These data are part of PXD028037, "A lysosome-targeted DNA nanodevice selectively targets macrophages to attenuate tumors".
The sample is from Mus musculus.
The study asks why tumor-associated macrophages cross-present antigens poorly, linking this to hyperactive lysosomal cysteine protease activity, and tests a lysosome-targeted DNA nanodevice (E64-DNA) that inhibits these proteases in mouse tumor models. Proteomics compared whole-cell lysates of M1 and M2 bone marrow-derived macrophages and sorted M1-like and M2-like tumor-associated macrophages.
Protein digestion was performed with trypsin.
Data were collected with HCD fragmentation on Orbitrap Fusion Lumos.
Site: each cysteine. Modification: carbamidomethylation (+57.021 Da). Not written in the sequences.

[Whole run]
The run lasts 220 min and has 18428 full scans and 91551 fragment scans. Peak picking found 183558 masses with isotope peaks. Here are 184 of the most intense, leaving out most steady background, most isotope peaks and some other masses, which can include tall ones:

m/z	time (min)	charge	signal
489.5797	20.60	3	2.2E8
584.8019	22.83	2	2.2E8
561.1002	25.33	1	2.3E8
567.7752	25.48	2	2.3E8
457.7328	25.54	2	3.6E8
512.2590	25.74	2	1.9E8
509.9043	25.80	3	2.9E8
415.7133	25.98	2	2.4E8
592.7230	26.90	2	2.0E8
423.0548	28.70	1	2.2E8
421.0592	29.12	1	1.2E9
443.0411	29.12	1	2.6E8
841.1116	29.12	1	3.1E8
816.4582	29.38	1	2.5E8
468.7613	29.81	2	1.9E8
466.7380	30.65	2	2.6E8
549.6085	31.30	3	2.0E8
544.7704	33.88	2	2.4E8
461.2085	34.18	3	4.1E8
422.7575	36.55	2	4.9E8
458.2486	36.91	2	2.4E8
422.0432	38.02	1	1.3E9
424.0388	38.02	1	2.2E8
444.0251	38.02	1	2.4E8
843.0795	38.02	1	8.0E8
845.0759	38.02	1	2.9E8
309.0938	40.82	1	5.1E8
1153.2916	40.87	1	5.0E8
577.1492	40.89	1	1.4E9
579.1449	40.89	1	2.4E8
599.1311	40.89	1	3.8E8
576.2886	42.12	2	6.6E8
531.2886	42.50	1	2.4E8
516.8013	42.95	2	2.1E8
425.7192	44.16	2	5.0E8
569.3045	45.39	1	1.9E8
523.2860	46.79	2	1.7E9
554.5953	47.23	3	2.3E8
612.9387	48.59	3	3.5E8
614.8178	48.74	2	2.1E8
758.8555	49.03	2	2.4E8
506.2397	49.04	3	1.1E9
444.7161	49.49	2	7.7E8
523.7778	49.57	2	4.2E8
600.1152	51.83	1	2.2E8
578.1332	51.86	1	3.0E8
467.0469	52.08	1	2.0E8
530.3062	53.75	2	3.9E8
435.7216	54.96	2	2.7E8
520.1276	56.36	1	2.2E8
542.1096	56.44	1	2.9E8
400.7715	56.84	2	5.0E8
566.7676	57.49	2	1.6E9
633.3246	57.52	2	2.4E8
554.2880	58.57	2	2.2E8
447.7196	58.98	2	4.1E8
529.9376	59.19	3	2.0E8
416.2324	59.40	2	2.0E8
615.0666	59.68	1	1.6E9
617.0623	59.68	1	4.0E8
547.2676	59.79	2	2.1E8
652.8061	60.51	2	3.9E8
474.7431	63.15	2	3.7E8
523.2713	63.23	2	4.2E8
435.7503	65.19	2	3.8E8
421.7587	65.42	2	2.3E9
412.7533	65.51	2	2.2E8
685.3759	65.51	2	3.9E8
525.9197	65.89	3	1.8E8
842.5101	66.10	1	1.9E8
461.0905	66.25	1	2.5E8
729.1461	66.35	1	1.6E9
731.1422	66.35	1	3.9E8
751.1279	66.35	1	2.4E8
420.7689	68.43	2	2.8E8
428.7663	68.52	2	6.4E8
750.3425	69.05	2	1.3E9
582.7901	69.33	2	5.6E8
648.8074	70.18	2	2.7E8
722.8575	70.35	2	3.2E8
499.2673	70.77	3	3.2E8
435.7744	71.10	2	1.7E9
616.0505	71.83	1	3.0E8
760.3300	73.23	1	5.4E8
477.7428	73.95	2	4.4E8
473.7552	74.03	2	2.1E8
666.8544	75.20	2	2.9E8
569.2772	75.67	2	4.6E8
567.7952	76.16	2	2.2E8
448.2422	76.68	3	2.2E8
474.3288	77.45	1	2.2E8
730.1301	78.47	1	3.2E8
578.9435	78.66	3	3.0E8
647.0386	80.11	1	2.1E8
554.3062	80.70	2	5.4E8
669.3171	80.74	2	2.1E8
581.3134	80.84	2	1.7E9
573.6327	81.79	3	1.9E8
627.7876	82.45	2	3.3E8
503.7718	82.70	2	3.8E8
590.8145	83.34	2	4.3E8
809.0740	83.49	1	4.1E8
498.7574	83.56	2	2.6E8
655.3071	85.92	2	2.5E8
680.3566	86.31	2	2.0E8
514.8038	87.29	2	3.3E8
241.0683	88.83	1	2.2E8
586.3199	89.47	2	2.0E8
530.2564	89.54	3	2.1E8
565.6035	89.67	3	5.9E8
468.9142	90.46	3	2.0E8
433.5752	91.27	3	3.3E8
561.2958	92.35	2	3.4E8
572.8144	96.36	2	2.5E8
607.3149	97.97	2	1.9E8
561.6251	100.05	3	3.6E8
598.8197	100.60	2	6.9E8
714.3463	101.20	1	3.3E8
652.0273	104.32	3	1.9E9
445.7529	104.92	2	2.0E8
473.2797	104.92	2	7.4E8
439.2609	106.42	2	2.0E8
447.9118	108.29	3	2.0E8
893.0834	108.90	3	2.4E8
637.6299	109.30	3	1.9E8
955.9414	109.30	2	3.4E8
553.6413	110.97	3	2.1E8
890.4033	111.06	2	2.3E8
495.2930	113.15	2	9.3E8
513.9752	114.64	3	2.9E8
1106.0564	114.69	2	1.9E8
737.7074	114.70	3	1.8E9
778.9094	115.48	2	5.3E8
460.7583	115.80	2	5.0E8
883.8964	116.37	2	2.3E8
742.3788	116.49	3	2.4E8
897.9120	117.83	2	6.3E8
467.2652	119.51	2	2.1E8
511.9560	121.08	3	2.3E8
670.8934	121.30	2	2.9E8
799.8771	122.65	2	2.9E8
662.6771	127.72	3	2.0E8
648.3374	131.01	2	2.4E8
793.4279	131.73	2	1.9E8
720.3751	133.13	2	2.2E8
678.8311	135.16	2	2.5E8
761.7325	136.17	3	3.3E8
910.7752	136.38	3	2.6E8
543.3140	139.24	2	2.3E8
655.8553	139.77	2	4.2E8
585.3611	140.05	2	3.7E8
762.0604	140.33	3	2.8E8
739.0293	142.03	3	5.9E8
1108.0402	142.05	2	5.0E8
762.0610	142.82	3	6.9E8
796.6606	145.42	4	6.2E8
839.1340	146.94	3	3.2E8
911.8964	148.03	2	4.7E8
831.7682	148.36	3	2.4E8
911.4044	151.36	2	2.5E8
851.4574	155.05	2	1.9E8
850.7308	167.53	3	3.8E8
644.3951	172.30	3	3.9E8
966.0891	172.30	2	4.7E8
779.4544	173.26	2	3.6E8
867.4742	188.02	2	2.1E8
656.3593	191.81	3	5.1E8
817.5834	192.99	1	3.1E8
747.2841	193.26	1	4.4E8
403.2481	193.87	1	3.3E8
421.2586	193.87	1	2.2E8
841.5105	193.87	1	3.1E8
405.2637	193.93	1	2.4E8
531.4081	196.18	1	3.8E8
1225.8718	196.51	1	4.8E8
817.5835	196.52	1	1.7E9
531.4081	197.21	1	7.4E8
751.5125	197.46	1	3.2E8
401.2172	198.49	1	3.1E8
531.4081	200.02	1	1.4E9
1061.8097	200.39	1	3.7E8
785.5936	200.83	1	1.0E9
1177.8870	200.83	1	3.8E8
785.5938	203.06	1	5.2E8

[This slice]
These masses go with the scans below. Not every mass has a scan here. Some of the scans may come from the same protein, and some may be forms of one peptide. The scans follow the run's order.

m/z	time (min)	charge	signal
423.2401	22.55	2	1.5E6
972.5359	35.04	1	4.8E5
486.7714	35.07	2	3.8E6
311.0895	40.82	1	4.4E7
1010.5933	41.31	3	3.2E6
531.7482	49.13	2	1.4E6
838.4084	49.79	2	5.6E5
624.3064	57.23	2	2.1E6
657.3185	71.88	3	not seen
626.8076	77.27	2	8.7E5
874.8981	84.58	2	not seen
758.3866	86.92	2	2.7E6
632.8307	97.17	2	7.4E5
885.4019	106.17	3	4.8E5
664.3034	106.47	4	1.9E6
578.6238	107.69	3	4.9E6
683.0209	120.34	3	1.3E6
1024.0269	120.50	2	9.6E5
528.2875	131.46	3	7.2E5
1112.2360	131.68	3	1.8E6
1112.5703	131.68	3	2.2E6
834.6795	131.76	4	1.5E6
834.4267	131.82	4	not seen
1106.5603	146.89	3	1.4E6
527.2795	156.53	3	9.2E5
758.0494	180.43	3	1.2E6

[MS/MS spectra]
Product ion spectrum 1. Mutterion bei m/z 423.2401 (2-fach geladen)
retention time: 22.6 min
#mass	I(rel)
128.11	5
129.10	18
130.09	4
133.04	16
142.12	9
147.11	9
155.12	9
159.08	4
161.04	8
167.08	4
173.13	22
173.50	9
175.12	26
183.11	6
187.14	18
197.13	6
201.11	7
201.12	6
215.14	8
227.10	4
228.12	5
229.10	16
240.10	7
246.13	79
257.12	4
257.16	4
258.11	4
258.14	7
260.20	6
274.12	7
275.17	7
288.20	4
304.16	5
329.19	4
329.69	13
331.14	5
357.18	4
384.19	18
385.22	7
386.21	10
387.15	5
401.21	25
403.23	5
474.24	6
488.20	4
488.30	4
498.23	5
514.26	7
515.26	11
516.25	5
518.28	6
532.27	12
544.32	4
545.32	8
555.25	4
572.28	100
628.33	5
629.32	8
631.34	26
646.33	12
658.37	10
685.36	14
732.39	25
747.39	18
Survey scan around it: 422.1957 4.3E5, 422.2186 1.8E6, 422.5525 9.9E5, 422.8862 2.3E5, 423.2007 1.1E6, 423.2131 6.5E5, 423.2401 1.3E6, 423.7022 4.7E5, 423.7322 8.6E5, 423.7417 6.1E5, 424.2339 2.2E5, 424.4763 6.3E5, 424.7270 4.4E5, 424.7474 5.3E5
Possible sequences: {"ITVEQQK": "99%"}
Source protein: Ras-related protein Rab-8A (Rab8a, P55258)
Assigned peaks:
  147.11 y1
  275.17 y2
  403.23 y3
  532.27 y4
  631.34 y5
  732.39 y6
  215.14 b2
  129.10 y1-H2O
  130.09 y1-NH3
  257.16 y2-H2O
  258.14 y2-NH3
  385.22 y3-H2O
  386.21 y3-NH3
  514.26 y4-H2O
  197.13 b2-H2O
  187.14 a2
Probable second peptide in the scan: CLGNPER (2+), giving y1 175.12, b2 274.12, y2 304.16, b3 331.14, y3 401.21, y4 515.26, y5 572.28, y6 685.36

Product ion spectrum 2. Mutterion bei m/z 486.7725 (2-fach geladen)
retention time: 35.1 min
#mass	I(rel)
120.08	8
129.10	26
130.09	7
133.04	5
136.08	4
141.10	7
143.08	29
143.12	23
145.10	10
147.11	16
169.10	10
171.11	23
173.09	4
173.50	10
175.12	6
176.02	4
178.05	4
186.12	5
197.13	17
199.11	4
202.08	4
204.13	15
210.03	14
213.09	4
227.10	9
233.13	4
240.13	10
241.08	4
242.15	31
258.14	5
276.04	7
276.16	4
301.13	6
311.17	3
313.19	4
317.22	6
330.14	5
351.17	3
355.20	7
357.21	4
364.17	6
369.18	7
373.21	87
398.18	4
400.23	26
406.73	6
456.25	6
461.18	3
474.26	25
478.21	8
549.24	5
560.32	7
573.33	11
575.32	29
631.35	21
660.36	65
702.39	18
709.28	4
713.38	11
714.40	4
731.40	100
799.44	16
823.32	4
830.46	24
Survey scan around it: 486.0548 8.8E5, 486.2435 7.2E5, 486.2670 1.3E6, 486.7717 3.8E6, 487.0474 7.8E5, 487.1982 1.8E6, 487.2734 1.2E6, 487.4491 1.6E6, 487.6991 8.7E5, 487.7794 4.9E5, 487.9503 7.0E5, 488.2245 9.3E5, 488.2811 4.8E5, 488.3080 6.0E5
Possible sequences: {"AAVASVTPEK": "99%"}
Source protein: Rho guanine nucleotide exchange factor 2 (Arhgef2, Q60875)
Assigned peaks:
  147.11 y1
  276.16 y2
  373.21 y3
  474.26 y4
  573.33 y5
  660.36 y6
  731.40 y7
  830.46 y8
  143.08 b2
  242.15 b3
  313.19 b4
  400.23 b5
  129.10 y1-H2O
  130.09 y1-NH3
  258.14 y2-H2O
  355.20 y3-H2O
  456.25 y4-H2O
  713.38 y7-H2O
  406.73 y8-H2O^2+
  143.12 internal-AV-CO
  171.11 internal-AV
  199.11 internal-TP
  227.10 internal-PE
Probable second peptide in the scan: NDPYHPDHFNCANCGK (4+), giving y2 204.13, y3 364.17, y4 478.21, y5 549.24, y6 709.28, y7 823.32

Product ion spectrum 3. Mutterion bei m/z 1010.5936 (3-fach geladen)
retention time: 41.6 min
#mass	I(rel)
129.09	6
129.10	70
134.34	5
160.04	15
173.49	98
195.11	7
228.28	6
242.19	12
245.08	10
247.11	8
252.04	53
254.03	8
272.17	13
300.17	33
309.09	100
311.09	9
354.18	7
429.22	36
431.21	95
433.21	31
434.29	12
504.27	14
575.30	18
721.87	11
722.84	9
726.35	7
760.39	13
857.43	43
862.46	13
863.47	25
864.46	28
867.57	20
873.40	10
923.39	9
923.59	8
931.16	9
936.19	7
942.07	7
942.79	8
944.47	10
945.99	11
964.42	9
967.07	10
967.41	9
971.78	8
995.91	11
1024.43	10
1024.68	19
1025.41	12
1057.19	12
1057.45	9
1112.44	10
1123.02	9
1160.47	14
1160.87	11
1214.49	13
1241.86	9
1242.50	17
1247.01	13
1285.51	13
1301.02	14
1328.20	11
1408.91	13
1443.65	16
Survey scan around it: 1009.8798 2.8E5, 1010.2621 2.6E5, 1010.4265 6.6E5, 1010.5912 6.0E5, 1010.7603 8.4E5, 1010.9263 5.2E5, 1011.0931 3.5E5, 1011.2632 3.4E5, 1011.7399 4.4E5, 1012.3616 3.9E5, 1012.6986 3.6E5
Possible sequences: {"TMTVVLDPKRSNAINIGLTTLPPVHVIK isolated at M+2": "25%", "LLTQIGVGVTLRAALFVAPCLFLIKCR": "10%", "other": "65%"}
More than one sequence is compatible with the scan.
Source protein: FH1/FH2 domain-containing protein 1 (Fhod1, Q6P9Q4), if the peptide is right
Assigned peaks under the best match:
  433.21 b4
  760.39 b7
  857.43 b8
  129.10 y1-H2O
  242.19 y2-H2O

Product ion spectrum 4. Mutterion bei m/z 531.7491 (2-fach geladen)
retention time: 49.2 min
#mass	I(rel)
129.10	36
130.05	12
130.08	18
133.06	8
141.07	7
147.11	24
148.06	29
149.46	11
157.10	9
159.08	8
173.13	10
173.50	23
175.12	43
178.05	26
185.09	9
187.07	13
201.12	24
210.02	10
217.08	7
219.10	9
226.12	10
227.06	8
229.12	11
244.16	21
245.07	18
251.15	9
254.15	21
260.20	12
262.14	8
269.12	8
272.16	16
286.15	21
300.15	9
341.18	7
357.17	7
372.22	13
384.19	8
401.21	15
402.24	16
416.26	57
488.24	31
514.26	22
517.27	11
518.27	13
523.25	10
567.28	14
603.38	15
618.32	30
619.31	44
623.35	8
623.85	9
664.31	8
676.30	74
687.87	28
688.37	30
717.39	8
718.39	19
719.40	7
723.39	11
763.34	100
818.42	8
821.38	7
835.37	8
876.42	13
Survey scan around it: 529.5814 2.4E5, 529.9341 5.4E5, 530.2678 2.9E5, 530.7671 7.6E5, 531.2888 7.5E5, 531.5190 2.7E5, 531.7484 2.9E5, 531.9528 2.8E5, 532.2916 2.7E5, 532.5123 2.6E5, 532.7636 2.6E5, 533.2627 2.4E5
Possible sequences: {"ADLSGMSPER": "99%"}
Source protein: Leukocyte elastase inhibitor (Serpinb9, O08797)
Assigned peaks:
  175.12 y1
  401.21 y3
  488.24 y4
  676.30 y6
  763.34 y7
  876.42 y8
  187.07 b2
  300.15 b3
  286.15 y2-H2O
  384.19 y3-NH3
  159.08 a2
  272.16 a3

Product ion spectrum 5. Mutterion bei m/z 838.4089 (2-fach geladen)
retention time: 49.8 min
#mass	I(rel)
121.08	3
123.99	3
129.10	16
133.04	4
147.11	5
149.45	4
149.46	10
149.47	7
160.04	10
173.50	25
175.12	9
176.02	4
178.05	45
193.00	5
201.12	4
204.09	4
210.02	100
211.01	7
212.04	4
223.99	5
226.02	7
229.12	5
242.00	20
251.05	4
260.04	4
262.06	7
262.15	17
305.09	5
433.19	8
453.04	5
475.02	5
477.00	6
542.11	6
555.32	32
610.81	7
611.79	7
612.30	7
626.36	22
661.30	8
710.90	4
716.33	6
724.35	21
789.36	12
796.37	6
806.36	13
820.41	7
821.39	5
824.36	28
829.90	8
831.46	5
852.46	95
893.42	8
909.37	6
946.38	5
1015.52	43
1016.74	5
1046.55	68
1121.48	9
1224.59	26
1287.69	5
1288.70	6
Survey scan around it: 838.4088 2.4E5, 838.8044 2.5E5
Possible sequences: {"VECGSKYPEAPPSVR": "99%"}
Source protein: Ubiquitin-conjugating enzyme E2 variant 2 (Ube2v2, Q9D2M8)
Assigned peaks:
  175.12 y1
  555.32 y5
  626.36 y6
  852.46 y8
  1015.52 y9
  724.35 y13^2+
  229.12 b2
  661.30 b6
  824.36 b7
  806.36 b7-H2O
  201.12 a2
  796.37 a7
  829.90 precursor-NH3^2+
  305.09 internal-CGS
  433.19 internal-CGSK
  133.04 imm C(cam)

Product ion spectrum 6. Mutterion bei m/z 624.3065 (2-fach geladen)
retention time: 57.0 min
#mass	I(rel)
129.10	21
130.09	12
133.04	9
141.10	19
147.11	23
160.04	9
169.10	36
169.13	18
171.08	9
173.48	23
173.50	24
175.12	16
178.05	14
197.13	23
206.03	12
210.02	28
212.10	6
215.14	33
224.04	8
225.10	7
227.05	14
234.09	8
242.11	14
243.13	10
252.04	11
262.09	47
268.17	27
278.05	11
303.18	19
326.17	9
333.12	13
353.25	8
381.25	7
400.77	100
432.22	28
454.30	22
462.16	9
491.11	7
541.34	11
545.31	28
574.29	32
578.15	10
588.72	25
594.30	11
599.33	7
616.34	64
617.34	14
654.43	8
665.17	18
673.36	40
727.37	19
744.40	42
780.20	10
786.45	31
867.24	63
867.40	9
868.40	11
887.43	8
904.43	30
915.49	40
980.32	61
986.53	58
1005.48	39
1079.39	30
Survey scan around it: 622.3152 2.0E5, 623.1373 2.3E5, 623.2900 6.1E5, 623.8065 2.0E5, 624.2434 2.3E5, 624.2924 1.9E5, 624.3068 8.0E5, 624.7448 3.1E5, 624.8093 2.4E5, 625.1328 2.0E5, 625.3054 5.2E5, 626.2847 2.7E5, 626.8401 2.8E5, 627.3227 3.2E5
Possible sequences: {"ELTCQALEQR": "99%"}
Source protein: Golgin subfamily A member 4 (Golga4, Q91VW5)
Assigned peaks:
  175.12 y1
  303.18 y2
  432.22 y3
  545.31 y4
  616.34 y5
  744.40 y6
  904.43 y7
  1005.48 y8
  243.13 b2
  727.37 y6-NH3
  326.17 b3-H2O
  215.14 a2
  133.04 imm C(cam)

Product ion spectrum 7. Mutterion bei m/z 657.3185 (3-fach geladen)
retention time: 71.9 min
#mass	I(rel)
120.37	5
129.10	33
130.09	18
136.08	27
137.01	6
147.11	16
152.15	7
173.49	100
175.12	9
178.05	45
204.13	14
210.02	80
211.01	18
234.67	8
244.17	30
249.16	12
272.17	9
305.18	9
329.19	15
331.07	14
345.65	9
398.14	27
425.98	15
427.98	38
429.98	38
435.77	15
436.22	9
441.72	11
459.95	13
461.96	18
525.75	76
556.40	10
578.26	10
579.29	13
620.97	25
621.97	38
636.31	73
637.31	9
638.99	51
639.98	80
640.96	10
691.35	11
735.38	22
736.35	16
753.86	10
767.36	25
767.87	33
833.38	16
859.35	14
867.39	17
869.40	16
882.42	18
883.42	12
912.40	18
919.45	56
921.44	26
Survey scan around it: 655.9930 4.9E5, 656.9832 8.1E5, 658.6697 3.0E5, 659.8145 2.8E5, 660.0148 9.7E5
Possible sequences: {"RYEEILDAREEEMTGK isolated at M+1": "90%"}
Source protein: Golgin subfamily A member 4 (Golga4, Q91VW5)
Assigned peaks:
  147.11 y1
  204.13 y2
  305.18 y3
  436.22 y4
  525.75 y9^2+
  578.26 b4
  691.35 b5
  919.45 b7
  767.36 b12^2+
  883.42 b14^2+
  129.10 y1-H2O
  130.09 y1-NH3
  136.08 imm Y
  767.87 b12^2+ isotope

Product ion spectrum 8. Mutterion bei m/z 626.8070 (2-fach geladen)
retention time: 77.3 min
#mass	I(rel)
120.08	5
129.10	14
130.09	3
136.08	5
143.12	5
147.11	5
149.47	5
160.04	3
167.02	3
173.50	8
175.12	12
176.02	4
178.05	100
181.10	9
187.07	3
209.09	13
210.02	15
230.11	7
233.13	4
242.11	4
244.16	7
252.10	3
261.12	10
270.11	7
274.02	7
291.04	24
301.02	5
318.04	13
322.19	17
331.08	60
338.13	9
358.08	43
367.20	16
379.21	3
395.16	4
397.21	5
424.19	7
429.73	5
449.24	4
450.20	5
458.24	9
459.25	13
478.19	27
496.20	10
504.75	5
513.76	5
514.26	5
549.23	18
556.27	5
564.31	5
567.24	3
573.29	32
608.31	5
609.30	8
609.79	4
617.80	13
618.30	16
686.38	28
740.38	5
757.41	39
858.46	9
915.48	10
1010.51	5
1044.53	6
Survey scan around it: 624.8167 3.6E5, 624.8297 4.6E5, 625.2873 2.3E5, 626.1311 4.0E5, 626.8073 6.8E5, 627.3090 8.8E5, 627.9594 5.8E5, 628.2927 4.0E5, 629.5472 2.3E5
Possible sequences: {"[-17.0265]-QPEGTALNHFR": "99%"}
Source protein: Enhancer of mRNA-decapping protein 4 (Edc4, Q3UJB9)
Assigned peaks:
  175.12 y1
  322.19 y2
  459.25 y3
  573.29 y4
  686.38 y5
  757.41 y6
  379.21 y6^2+
  858.46 y7
  429.73 y7^2+
  915.48 y8
  458.24 y8^2+
  1044.53 y9
  209.09 b2
  338.13 b3
  395.16 b4
  496.20 b5
  567.24 b6
  556.27 y4-NH3
  740.38 y6-NH3
  449.24 y8-H2O^2+
  513.76 y9-H2O^2+
  478.19 b5-H2O
  549.23 b6-H2O
  181.10 a2
  617.80 precursor-H2O^2+
  618.30 precursor-NH3^2+
  187.07 internal-EG
  230.11 internal-GTA
  120.08 imm F
  514.26 y9-H2O^2+ isotope

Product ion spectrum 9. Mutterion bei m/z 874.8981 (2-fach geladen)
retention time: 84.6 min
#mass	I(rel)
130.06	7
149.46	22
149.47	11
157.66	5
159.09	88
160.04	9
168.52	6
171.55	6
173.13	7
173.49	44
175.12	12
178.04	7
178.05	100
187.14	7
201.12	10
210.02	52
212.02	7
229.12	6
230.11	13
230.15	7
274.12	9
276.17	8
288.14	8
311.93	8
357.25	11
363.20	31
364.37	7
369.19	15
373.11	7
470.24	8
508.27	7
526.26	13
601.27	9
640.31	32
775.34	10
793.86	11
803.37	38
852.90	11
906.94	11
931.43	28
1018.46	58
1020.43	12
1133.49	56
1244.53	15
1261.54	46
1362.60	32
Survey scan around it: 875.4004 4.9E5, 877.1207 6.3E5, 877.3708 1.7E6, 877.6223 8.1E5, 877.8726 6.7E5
Possible sequences: {"LSWTQDSQYNYSTR": "99%"}
Source protein: Paired immunoglobulin-like receptor B (Pirb, P97484)
Assigned peaks:
  175.12 y1
  276.17 y2
  363.20 y3
  526.26 y4
  640.31 y5
  803.37 y6
  931.43 y7
  1018.46 y8
  1133.49 y9
  1261.54 y10
  1362.60 y11
  201.12 b2
  1244.53 y10-NH3
  369.19 b3-H2O
  470.24 b4-H2O
  173.13 a2
  230.11 internal-TQ
  274.12 internal-SW
  288.14 internal-WT
  159.09 imm W

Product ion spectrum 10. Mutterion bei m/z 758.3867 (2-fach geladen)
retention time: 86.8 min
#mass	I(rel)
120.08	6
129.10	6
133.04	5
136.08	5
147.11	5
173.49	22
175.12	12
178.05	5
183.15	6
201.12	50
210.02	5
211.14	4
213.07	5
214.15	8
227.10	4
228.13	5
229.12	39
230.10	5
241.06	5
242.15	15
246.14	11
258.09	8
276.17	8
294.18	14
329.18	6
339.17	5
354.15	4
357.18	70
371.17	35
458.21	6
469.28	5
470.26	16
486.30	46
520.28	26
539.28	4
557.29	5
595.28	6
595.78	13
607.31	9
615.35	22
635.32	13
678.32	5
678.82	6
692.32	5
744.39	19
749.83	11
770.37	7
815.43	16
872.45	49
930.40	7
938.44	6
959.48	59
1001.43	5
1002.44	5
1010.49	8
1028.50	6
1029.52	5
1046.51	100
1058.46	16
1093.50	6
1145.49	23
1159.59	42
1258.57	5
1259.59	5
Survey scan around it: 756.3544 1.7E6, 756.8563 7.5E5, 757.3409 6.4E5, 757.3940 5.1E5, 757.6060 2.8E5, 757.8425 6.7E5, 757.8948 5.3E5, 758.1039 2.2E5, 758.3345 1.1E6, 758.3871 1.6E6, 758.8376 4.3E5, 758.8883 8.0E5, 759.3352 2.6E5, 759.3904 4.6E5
Possible sequences: {"DLQLSSGAEEPITR": "99%"}
Source protein: Paired immunoglobulin-like receptor B (Pirb, P97484)
Assigned peaks:
  175.12 y1
  276.17 y2
  486.30 y4
  615.35 y5
  744.39 y6
  815.43 y7
  872.45 y8
  959.48 y9
  1046.51 y10
  1159.59 y11
  229.12 b2
  357.18 b3
  470.26 b4
  557.29 b5
  469.28 y4-NH3
  1028.50 y10-H2O
  635.32 y12-H2O^2+
  339.17 b3-H2O
  539.28 b5-H2O
  201.12 a2
  329.18 a3
  183.15 internal-PI-CO
  211.14 internal-PI
  214.15 internal-LQ-CO
  227.10 internal-EP
  242.15 internal-LQ

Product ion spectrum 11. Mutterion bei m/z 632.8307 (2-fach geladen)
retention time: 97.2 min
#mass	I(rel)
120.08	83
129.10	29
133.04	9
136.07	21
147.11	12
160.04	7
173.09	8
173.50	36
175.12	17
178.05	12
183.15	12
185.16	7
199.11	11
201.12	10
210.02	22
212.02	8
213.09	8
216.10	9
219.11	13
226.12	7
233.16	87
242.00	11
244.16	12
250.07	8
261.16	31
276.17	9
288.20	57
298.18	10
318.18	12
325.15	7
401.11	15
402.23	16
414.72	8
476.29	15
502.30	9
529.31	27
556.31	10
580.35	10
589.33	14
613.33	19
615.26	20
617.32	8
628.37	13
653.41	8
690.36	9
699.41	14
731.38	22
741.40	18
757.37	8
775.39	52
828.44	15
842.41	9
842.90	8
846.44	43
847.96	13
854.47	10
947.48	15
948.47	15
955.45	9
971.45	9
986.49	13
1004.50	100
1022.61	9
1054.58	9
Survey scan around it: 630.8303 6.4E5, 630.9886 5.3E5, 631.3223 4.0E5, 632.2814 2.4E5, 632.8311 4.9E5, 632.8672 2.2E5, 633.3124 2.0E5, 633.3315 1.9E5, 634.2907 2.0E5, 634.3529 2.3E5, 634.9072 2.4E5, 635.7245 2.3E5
Possible sequences: {"FLGTAGTDVDLR": "99%"}
Source protein: FH1/FH2 domain-containing protein 1 (Fhod1, Q6P9Q4)
Assigned peaks:
  175.12 y1
  288.20 y2
  502.30 y4
  617.32 y5
  775.39 y7
  846.44 y8
  947.48 y9
  1004.50 y10
  261.16 b2
  318.18 b3
  757.37 y7-H2O
  986.49 y10-H2O
  233.16 a2
  173.09 internal-TA
  120.08 imm F

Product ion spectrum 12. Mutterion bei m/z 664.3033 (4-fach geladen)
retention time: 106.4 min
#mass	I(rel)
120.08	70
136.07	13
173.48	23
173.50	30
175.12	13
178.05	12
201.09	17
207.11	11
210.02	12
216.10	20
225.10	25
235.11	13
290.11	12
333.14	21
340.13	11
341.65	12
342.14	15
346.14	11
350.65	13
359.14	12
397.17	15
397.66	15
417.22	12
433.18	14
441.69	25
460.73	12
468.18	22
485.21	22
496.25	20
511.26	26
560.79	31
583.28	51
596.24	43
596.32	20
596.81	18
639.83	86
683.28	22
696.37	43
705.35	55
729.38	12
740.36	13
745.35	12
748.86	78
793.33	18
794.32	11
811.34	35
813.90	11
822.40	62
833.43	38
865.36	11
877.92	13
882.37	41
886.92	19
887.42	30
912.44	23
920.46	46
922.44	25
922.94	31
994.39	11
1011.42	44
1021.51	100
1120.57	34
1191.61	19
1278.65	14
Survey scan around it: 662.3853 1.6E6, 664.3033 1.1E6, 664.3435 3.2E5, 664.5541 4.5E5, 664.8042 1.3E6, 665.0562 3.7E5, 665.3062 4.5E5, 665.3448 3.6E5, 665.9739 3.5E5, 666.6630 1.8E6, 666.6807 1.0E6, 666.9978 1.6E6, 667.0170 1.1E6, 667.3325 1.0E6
Possible sequences: {"SHDQQSQAEFSMSAVTSHLSGTYR": "99%"}
Source protein: Paired immunoglobulin-like receptor B (Pirb, P97484)
Assigned peaks:
  175.12 y1
  496.25 y4
  583.28 y5
  696.37 y6
  833.43 y7
  417.22 y7^2+
  920.46 y8
  460.73 y8^2+
  1021.51 y9
  511.26 y9^2+
  1120.57 y10
  560.79 y10^2+
  1191.61 y11
  1278.65 y12
  639.83 y12^2+
  705.35 y13^2+
  748.86 y14^2+
  822.40 y15^2+
  886.92 y16^2+
  922.44 y17^2+
  225.10 b2
  340.13 b3
  468.18 b4
  596.24 b5
  683.28 b6
  342.14 b6^2+
  811.34 b7
  882.37 b8
  441.69 b8^2+
  1011.42 b9
  877.92 y16-H2O^2+
  290.11 b5-NH3^2+
  333.14 b6-H2O^2+
  793.33 b7-H2O
  397.17 b7-H2O^2+
  397.66 b7-NH3^2+
  433.18 b8-NH3^2+
  994.39 b9-NH3
  201.09 internal-AE
  207.11 internal-FS-CO
  216.10 internal-QS
  235.11 internal-FS
  120.08 imm F
  136.07 imm Y
  887.42 y16^2+ isotope
  922.94 y17^2+ isotope

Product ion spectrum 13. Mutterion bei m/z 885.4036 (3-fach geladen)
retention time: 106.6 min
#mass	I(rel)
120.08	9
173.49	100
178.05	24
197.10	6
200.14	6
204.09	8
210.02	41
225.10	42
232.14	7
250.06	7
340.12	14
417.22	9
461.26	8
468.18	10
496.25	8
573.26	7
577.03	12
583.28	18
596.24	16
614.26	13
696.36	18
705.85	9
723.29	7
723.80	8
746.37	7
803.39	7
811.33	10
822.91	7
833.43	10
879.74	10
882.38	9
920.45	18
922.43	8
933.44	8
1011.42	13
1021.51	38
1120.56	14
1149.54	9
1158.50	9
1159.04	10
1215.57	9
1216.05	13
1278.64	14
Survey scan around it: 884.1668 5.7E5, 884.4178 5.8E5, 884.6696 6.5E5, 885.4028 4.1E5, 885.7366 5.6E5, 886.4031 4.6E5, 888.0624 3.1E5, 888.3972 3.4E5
Same neutral mass as scan 12, at another charge and at about the same time. Recurring here: that scan's y6, y7, y7^2+, y8, y9, y10, y12 and y17^2+.
Possible sequences: {"SHDQQSQAEFSMSAVTSHLSGTYR": "99%"}
Source protein: Paired immunoglobulin-like receptor B (Pirb, P97484)
Assigned peaks:
  496.25 y4
  583.28 y5
  696.36 y6
  833.43 y7
  417.22 y7^2+
  920.45 y8
  1021.51 y9
  1120.56 y10
  1278.64 y12
  922.43 y17^2+
  1215.57 y22^2+
  225.10 b2
  340.12 b3
  468.18 b4
  596.24 b5
  811.33 b7
  882.38 b8
  1011.42 b9
  1158.50 b10
  1149.54 y21-NH3^2+
  614.26 b11-H2O^2+
  723.29 b13-H2O^2+
  723.80 b13-NH3^2+
  197.10 a2
  879.74 precursor-NH3^3+
  120.08 imm F

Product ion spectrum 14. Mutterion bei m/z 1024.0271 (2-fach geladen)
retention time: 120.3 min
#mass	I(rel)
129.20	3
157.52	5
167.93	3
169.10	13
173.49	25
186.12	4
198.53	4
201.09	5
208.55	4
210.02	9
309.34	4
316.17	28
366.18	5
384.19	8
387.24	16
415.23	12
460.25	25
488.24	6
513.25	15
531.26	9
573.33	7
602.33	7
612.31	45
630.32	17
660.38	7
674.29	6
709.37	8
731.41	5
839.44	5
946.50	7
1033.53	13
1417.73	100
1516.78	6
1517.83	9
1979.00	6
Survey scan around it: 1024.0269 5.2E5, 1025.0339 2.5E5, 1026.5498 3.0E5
Possible sequences: {"GGTPAFVPSSLSSQASLPTSR": "90%"}
Source protein: PDZ and LIM domain protein 2 (Pdlim2, Q8R1G6)
Assigned peaks:
  460.25 y4
  573.33 y5
  660.38 y6
  731.41 y7
  946.50 y9
  1033.53 y10
  1417.73 y14
  709.37 y14^2+
  1516.78 y15
  384.19 b5
  531.26 b6
  630.32 b7
  366.18 b5-H2O
  513.25 b6-H2O
  612.31 b7-H2O
  602.33 a7
  169.10 internal-PA
  316.17 internal-PAF
  415.23 internal-PAFV

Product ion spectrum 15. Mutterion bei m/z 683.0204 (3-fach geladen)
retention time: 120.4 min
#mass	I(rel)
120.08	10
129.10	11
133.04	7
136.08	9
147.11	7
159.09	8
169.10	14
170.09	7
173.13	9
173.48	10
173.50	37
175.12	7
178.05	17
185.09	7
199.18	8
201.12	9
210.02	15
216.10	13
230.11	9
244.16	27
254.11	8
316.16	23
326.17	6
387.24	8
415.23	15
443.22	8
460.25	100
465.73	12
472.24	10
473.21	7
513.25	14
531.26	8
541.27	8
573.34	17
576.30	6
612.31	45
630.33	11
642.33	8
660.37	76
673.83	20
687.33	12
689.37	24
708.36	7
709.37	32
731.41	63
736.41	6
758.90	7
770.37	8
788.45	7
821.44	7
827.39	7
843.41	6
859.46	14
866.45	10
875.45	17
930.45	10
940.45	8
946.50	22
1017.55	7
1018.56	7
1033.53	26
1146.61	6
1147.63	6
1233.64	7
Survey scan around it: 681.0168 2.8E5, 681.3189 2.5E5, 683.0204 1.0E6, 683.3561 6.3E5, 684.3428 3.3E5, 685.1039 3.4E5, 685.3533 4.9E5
Same neutral mass as scan 14, in a different charge state and at about the same time. Shared peaks include scan 14's b7, y4, y5, y6, y7, y9, y10 and y14^2+.
Possible sequences: {"GGTPAFVPSSLSSQASLPTSR": "99%"}
Source protein: PDZ and LIM domain protein 2 (Pdlim2, Q8R1G6)
Assigned peaks:
  175.12 y1
  460.25 y4
  573.34 y5
  660.37 y6
  731.41 y7
  859.46 y8
  946.50 y9
  1033.53 y10
  1146.61 y11
  1233.64 y12
  709.37 y14^2+
  758.90 y15^2+
  216.10 b3
  531.26 b6
  630.33 b7
  443.22 y4-NH3
  513.25 b6-H2O
  612.31 b7-H2O
  169.10 internal-PA
  173.13 internal-SL-CO
  185.09 internal-PS
  201.12 internal-SL
  316.16 internal-PAF
  415.23 internal-PAFV
  472.24 internal-PSSLS
  120.08 imm F

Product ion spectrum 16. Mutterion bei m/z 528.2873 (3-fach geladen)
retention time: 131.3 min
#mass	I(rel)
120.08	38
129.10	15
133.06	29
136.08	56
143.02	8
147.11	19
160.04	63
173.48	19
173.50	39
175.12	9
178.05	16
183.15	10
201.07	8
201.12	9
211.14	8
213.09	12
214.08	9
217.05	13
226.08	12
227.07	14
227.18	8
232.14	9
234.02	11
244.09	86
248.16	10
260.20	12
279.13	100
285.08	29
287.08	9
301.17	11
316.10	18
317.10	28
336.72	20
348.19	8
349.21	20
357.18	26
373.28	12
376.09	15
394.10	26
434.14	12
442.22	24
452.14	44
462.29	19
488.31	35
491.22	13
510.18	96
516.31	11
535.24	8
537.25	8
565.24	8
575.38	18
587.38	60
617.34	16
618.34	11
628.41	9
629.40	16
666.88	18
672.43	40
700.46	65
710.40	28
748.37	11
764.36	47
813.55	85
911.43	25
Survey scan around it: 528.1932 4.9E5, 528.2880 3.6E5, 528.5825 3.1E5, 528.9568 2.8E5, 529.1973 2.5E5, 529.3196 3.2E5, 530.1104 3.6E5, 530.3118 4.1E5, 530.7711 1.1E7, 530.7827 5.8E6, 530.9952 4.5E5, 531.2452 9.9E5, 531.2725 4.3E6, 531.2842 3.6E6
Possible sequences: {"YSLRDEFPLLTTK": "99%"}
Source protein: Thymidylate synthase (Tyms, P07607)
Assigned peaks:
  147.11 y1
  248.16 y2
  349.21 y3
  462.29 y4
  575.38 y5
  672.43 y6
  336.72 y6^2+
  666.88 y11^2+
  710.40 y12^2+
  764.36 b6
  911.43 b7
  129.10 y1-H2O
  120.08 imm F
  136.08 imm Y

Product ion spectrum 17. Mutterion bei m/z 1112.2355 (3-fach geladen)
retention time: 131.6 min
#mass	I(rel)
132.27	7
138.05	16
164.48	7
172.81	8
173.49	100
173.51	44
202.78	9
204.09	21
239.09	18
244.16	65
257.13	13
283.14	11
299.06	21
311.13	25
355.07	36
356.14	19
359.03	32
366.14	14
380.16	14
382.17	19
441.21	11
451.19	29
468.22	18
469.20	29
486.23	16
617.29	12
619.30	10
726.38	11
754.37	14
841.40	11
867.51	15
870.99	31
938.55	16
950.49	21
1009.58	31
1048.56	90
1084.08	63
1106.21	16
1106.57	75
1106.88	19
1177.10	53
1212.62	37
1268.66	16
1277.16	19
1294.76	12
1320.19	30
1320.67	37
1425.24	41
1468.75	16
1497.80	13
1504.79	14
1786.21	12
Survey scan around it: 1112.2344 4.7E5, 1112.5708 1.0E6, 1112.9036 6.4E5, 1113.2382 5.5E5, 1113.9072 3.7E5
Possible sequences: {"QGAAASPLSQAGEAPEEPSVYATLAAARPEAVPK": "90%"}
Source protein: Paired immunoglobulin-like receptor B (Pirb, P97484)
Assigned peaks:
  244.16 y2
  867.51 y8
  938.55 y9
  1009.58 y10
  1294.76 y13
  870.99 y17^2+
  1048.56 y20^2+
  1084.08 y21^2+
  1177.10 y23^2+
  1212.62 y24^2+
  1320.19 y26^2+
  1425.24 y28^2+
  1468.75 y29^2+
  257.13 b3
  486.23 b6
  311.13 b4-NH3
  382.17 b5-NH3
  468.22 b6-H2O
  469.20 b6-NH3
  1106.21 precursor-H2O^3+
  1106.57 precursor-NH3^3+
  356.14 internal-PEE

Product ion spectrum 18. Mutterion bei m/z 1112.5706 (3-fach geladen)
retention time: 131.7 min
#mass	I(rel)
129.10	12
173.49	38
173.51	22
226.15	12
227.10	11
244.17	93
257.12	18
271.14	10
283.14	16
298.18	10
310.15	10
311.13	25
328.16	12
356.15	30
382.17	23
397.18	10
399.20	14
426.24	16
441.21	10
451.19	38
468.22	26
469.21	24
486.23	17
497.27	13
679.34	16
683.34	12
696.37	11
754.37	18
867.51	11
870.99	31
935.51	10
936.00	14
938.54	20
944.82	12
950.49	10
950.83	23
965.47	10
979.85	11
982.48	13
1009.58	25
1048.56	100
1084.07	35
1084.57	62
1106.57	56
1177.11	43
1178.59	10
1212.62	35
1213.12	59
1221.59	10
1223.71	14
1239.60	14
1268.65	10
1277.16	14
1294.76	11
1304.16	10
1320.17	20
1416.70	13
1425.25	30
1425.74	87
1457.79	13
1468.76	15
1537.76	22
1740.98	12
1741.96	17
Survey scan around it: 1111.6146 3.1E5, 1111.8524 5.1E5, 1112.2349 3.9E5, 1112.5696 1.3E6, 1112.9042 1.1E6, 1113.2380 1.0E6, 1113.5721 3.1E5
Possible sequences: {"QGAAASPLSQAGEAPEEPSVYATLAAARPEAVPK isolated at M+1": "99%"}
Source protein: Paired immunoglobulin-like receptor B (Pirb, P97484)
Assigned peaks:
  244.17 y2
  867.51 y8
  938.54 y9
  1009.58 y10
  1223.71 y12
  1294.76 y13
  1457.79 y14
  1740.98 y17
  870.99 y17^2+
  935.51 y18^2+
  1048.56 y20^2+
  1084.07 y21^2+
  1177.11 y23^2+
  1212.62 y24^2+
  1320.17 y26^2+
  1425.25 y28^2+
  1468.76 y29^2+
  257.12 b3
  328.16 b4
  399.20 b5
  486.23 b6
  696.37 b8
  982.48 b11
  1239.60 b14
  129.10 y1-H2O
  226.15 y2-H2O
  1416.70 y28-NH3^2+
  310.15 b4-H2O
  311.13 b4-NH3
  382.17 b5-NH3
  468.22 b6-H2O
  469.21 b6-NH3
  679.34 b8-NH3
  965.47 b11-NH3
  1221.59 b14-H2O
  1537.76 b32-NH3^2+
  1106.57 precursor-NH3^3+
  227.10 internal-PE
  271.14 internal-GAAA
  298.18 internal-SPL
  356.15 internal-PEE
  426.24 internal-PLSQ
  497.27 internal-PLSQA
  1084.57 y21^2+ isotope
  1213.12 y24^2+ isotope
  1425.74 y28^2+ isotope

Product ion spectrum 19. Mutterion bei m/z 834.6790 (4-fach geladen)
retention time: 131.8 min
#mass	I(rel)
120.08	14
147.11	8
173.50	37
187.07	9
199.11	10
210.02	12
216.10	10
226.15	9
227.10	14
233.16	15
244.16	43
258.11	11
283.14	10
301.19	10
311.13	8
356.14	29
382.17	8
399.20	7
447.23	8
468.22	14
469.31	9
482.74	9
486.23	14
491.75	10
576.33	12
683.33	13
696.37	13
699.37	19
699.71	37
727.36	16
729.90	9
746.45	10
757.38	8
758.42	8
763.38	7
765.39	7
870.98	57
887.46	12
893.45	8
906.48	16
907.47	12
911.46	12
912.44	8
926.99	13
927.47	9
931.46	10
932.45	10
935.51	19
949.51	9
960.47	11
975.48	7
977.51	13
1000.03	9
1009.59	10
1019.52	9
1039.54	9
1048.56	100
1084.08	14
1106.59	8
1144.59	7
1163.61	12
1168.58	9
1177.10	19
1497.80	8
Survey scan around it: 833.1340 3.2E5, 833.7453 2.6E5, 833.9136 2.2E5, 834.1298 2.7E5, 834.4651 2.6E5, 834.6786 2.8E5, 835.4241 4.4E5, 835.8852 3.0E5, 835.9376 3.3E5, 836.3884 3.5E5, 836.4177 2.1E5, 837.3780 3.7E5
Possible sequences: {"QGAAASPLSQAGEAPEEPSVYATLAAARPEAVPK isolated at M+1": "90%"}
Source protein: Paired immunoglobulin-like receptor B (Pirb, P97484)
Assigned peaks:
  147.11 y1
  244.16 y2
  1009.59 y10
  870.98 y17^2+
  935.51 y18^2+
  1000.03 y19^2+
  1048.56 y20^2+
  699.37 y20^3+
  1084.08 y21^2+
  1177.10 y23^2+
  399.20 b5
  486.23 b6
  696.37 b8
  911.46 b10
  226.15 y2-H2O
  926.99 y18-NH3^2+
  1039.54 y20-H2O^2+
  311.13 b4-NH3
  382.17 b5-NH3
  468.22 b6-H2O
  765.39 b9-H2O
  893.45 b10-H2O
  187.07 internal-GE
  199.11 internal-PE-CO
  216.10 internal-SQ
  227.10 internal-PE
  258.11 internal-AGE
  356.14 internal-PEE
  447.23 internal-PSVY
  699.71 y20^3+ isotope

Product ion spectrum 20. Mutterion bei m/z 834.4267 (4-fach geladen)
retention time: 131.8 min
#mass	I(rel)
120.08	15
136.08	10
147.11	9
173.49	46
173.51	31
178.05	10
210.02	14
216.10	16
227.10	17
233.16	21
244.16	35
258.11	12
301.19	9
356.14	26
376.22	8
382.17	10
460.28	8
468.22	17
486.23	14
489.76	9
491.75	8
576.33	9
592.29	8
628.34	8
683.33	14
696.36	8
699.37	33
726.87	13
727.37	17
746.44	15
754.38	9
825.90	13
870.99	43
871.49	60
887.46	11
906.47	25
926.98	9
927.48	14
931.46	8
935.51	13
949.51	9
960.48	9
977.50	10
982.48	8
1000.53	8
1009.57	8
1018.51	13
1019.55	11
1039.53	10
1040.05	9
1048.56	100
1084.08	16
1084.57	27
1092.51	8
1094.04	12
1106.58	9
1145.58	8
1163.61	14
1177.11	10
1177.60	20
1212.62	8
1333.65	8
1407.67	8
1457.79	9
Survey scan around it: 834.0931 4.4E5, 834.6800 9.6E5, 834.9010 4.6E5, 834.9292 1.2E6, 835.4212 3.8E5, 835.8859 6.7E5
The same neutral mass as scan 17, in a different charge state and at about the same time. The peaks in common include scan 17's b6, y2, y10, y17^2+, y20^2+, y21^2+, y23^2+ and y24^2+.
Possible sequences: {"QGAAASPLSQAGEAPEEPSVYATLAAARPEAVPK": "90%"}
Source protein: Paired immunoglobulin-like receptor B (Pirb, P97484)
Assigned peaks:
  147.11 y1
  244.16 y2
  1009.57 y10
  1457.79 y14
  870.99 y17^2+
  935.51 y18^2+
  1048.56 y20^2+
  699.37 y20^3+
  1084.08 y21^2+
  1177.11 y23^2+
  1212.62 y24^2+
  486.23 b6
  696.36 b8
  982.48 b11
  1039.53 b12
  926.98 y18-NH3^2+
  1040.05 y20-NH3^2+
  382.17 b5-NH3
  468.22 b6-H2O
  258.11 internal-AGE
  356.14 internal-PEE
  136.08 imm Y
  871.49 y17^2+ isotope
  927.48 y18-NH3^2+ isotope
  1084.57 y21^2+ isotope
  1177.60 y23^2+ isotope

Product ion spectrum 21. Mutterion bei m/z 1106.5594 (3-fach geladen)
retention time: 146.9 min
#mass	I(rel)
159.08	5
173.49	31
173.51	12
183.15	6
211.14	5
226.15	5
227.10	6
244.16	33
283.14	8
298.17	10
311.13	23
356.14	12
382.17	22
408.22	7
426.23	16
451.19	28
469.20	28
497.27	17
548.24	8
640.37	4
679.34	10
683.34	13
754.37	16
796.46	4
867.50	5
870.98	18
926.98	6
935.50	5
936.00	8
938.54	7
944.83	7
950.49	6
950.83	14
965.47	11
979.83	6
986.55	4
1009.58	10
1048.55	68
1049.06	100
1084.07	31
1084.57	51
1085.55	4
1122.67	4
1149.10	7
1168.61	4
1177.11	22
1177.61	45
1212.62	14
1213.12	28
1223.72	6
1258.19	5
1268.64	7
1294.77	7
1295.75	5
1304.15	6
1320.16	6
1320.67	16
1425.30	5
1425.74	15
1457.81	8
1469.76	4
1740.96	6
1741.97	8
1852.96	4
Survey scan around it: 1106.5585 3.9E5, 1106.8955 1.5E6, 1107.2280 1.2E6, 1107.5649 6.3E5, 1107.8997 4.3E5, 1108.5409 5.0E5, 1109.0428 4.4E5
Compared with scan 20, this peptide measures about 17.02 Da lighter. Shared peaks include that scan's y10, y14, y17^2+, y18^2+, y20^2+, y21^2+, y23^2+ and y24^2+. Moved by the same mass: that scan's b6 to 469.20, b8 to 679.34, b11 to 965.47.
Possible sequences: {"[-17.0265]-QGAAASPLSQAGEAPEEPSVYATLAAARPEAVPK": "99%"}
Source protein: Paired immunoglobulin-like receptor B (Pirb, P97484)
Assigned peaks:
  244.16 y2
  640.37 y6
  796.46 y7
  867.50 y8
  938.54 y9
  1009.58 y10
  1122.67 y11
  1223.72 y12
  1294.77 y13
  1457.81 y14
  1740.96 y17
  870.98 y17^2+
  935.50 y18^2+
  1048.55 y20^2+
  1084.07 y21^2+
  1177.11 y23^2+
  1212.62 y24^2+
  1320.16 y26^2+
  311.13 b4
  382.17 b5
  469.20 b6
  679.34 b8
  965.47 b11
  226.15 y2-H2O
  1852.96 y18-NH3
  926.98 y18-NH3^2+
  1168.61 y23-NH3^2+
  451.19 b6-H2O
  548.24 b7-H2O
  283.14 a4
  159.08 internal-AS
  183.15 internal-PL-CO
  211.14 internal-PL
  227.10 internal-PE
  298.17 internal-SPL
  356.14 internal-PEE
  426.23 internal-PLSQ
  497.27 internal-PLSQA
  936.00 y18^2+ isotope
  1049.06 y20^2+ isotope
  1084.57 y21^2+ isotope
  1177.61 y23^2+ isotope
  1213.12 y24^2+ isotope
  1320.67 y26^2+ isotope
  1741.97 y17 isotope

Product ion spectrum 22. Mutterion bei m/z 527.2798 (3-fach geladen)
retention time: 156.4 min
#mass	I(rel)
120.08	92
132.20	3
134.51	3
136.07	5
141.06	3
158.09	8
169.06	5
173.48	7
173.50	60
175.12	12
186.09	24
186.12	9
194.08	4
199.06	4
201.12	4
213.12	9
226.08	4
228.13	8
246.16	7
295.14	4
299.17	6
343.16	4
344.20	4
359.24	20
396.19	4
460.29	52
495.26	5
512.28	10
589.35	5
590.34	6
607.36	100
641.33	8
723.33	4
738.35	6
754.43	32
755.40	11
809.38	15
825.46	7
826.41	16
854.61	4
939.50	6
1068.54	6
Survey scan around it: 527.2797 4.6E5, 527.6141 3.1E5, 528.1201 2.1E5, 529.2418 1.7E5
Possible sequences: {"ANINVENAFFTLAR": "99%"}
Source protein: Ras-related protein Rab-8A (Rab8a, P55258)
Assigned peaks:
  175.12 y1
  246.16 y2
  359.24 y3
  460.29 y4
  607.36 y5
  754.43 y6
  825.46 y7
  939.50 y8
  1068.54 y9
  186.09 b2
  299.17 b3
  512.28 b5
  641.33 b6
  826.41 b8
  589.35 y5-H2O
  169.06 b2-NH3
  396.19 b4-NH3
  495.26 b5-NH3
  738.35 b7-NH3
  809.38 b8-NH3
  158.09 a2
  228.13 internal-NI
  295.14 internal-FF
  343.16 internal-NVE
  120.08 imm F

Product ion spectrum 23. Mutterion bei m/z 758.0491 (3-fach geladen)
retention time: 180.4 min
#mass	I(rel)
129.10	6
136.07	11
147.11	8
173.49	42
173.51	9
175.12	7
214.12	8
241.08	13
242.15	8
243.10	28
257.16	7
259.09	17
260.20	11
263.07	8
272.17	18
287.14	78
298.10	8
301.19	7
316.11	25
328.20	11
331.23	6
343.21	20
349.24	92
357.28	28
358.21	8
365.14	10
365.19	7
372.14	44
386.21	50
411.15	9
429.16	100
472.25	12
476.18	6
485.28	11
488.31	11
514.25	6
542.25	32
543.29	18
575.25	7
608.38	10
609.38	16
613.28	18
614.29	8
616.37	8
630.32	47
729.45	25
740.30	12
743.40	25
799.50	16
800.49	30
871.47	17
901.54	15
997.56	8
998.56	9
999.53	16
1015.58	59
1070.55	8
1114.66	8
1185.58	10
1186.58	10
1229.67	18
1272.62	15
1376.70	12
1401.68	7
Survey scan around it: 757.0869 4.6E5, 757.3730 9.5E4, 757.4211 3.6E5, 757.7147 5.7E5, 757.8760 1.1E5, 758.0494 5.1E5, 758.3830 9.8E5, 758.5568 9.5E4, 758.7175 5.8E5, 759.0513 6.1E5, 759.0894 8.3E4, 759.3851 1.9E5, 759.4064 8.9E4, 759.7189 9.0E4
Possible sequences: {"[+43.0058]-MLVVGSELQSDAQQLSAEAPR": "60%", "other": "40%"}
Source protein: Thymidylate synthase (Tyms, P07607), if the peptide is right
Assigned peaks:
  175.12 y1
  272.17 y2
  343.21 y3
  472.25 y4
  743.40 y7
  871.47 y8
  999.53 y9
  1070.55 y10
  1185.58 y11
  1272.62 y12
  543.29 b5
  630.32 b6
  1401.68 b13
  613.28 y6-NH3
  1186.58 y11 isotope

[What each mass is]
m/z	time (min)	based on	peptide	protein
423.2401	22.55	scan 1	ITVEQQK	Rab8a
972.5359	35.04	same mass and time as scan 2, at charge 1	AAVASVTPEK	Arhgef2
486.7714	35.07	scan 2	AAVASVTPEK	Arhgef2
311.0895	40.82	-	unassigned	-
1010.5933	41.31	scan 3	TMTVVLDPKRSNAINIGLTTLPPVHVIK isolated at M+2 (only a guess)	Fhod1, if the peptide is right
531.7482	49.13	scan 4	ADLSGMSPER	Serpinb9
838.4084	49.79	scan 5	VECGSKYPEAPPSVR	Ube2v2
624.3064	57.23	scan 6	ELTCQALEQR	Golga4
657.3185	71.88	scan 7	RYEEILDAREEEMTGK isolated at M+1	Golga4
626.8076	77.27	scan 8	[-17.0265]-QPEGTALNHFR	Edc4
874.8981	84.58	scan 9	LSWTQDSQYNYSTR	Pirb
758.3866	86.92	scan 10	DLQLSSGAEEPITR	Pirb
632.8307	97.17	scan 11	FLGTAGTDVDLR	Fhod1
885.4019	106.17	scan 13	SHDQQSQAEFSMSAVTSHLSGTYR	Pirb
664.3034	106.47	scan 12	SHDQQSQAEFSMSAVTSHLSGTYR	Pirb
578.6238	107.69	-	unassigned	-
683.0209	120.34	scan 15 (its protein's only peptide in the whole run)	GGTPAFVPSSLSSQASLPTSR	Pdlim2 (rests on one peptide)
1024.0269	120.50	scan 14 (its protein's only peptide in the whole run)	GGTPAFVPSSLSSQASLPTSR	Pdlim2 (rests on one peptide)
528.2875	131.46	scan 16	YSLRDEFPLLTTK	Tyms
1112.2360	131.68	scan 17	QGAAASPLSQAGEAPEEPSVYATLAAARPEAVPK	Pirb
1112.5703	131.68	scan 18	QGAAASPLSQAGEAPEEPSVYATLAAARPEAVPK isolated at M+1	Pirb
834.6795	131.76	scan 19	QGAAASPLSQAGEAPEEPSVYATLAAARPEAVPK isolated at M+1	Pirb
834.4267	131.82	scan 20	QGAAASPLSQAGEAPEEPSVYATLAAARPEAVPK	Pirb
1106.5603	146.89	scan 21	[-17.0265]-QGAAASPLSQAGEAPEEPSVYATLAAARPEAVPK	Pirb
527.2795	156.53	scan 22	ANINVENAFFTLAR	Rab8a
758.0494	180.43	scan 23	[+43.0058]-MLVVGSELQSDAQQLSAEAPR (uncertain)	Tyms, if the peptide is right

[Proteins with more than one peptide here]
- Scans 1 and 22: 2 peptides of Ras-related protein Rab-8A (Rab8a, P55258). These scans cover residues 154-167 and 191-197 of its 207 residues.
- Scans 6 and 7: 2 peptides of Golgin subfamily A member 4 (Golga4, Q91VW5). These scans cover residues 1857-1866 and 2069-2084 of its 2238 residues.
- Scans 9, 10, 12, 13, 17, 18, 19, 20 and 21: 4 peptides of Paired immunoglobulin-like receptor B (Pirb, P97484). These scans cover residues 163-176, 571-594, 680-693 and 804-837 of its 841 residues.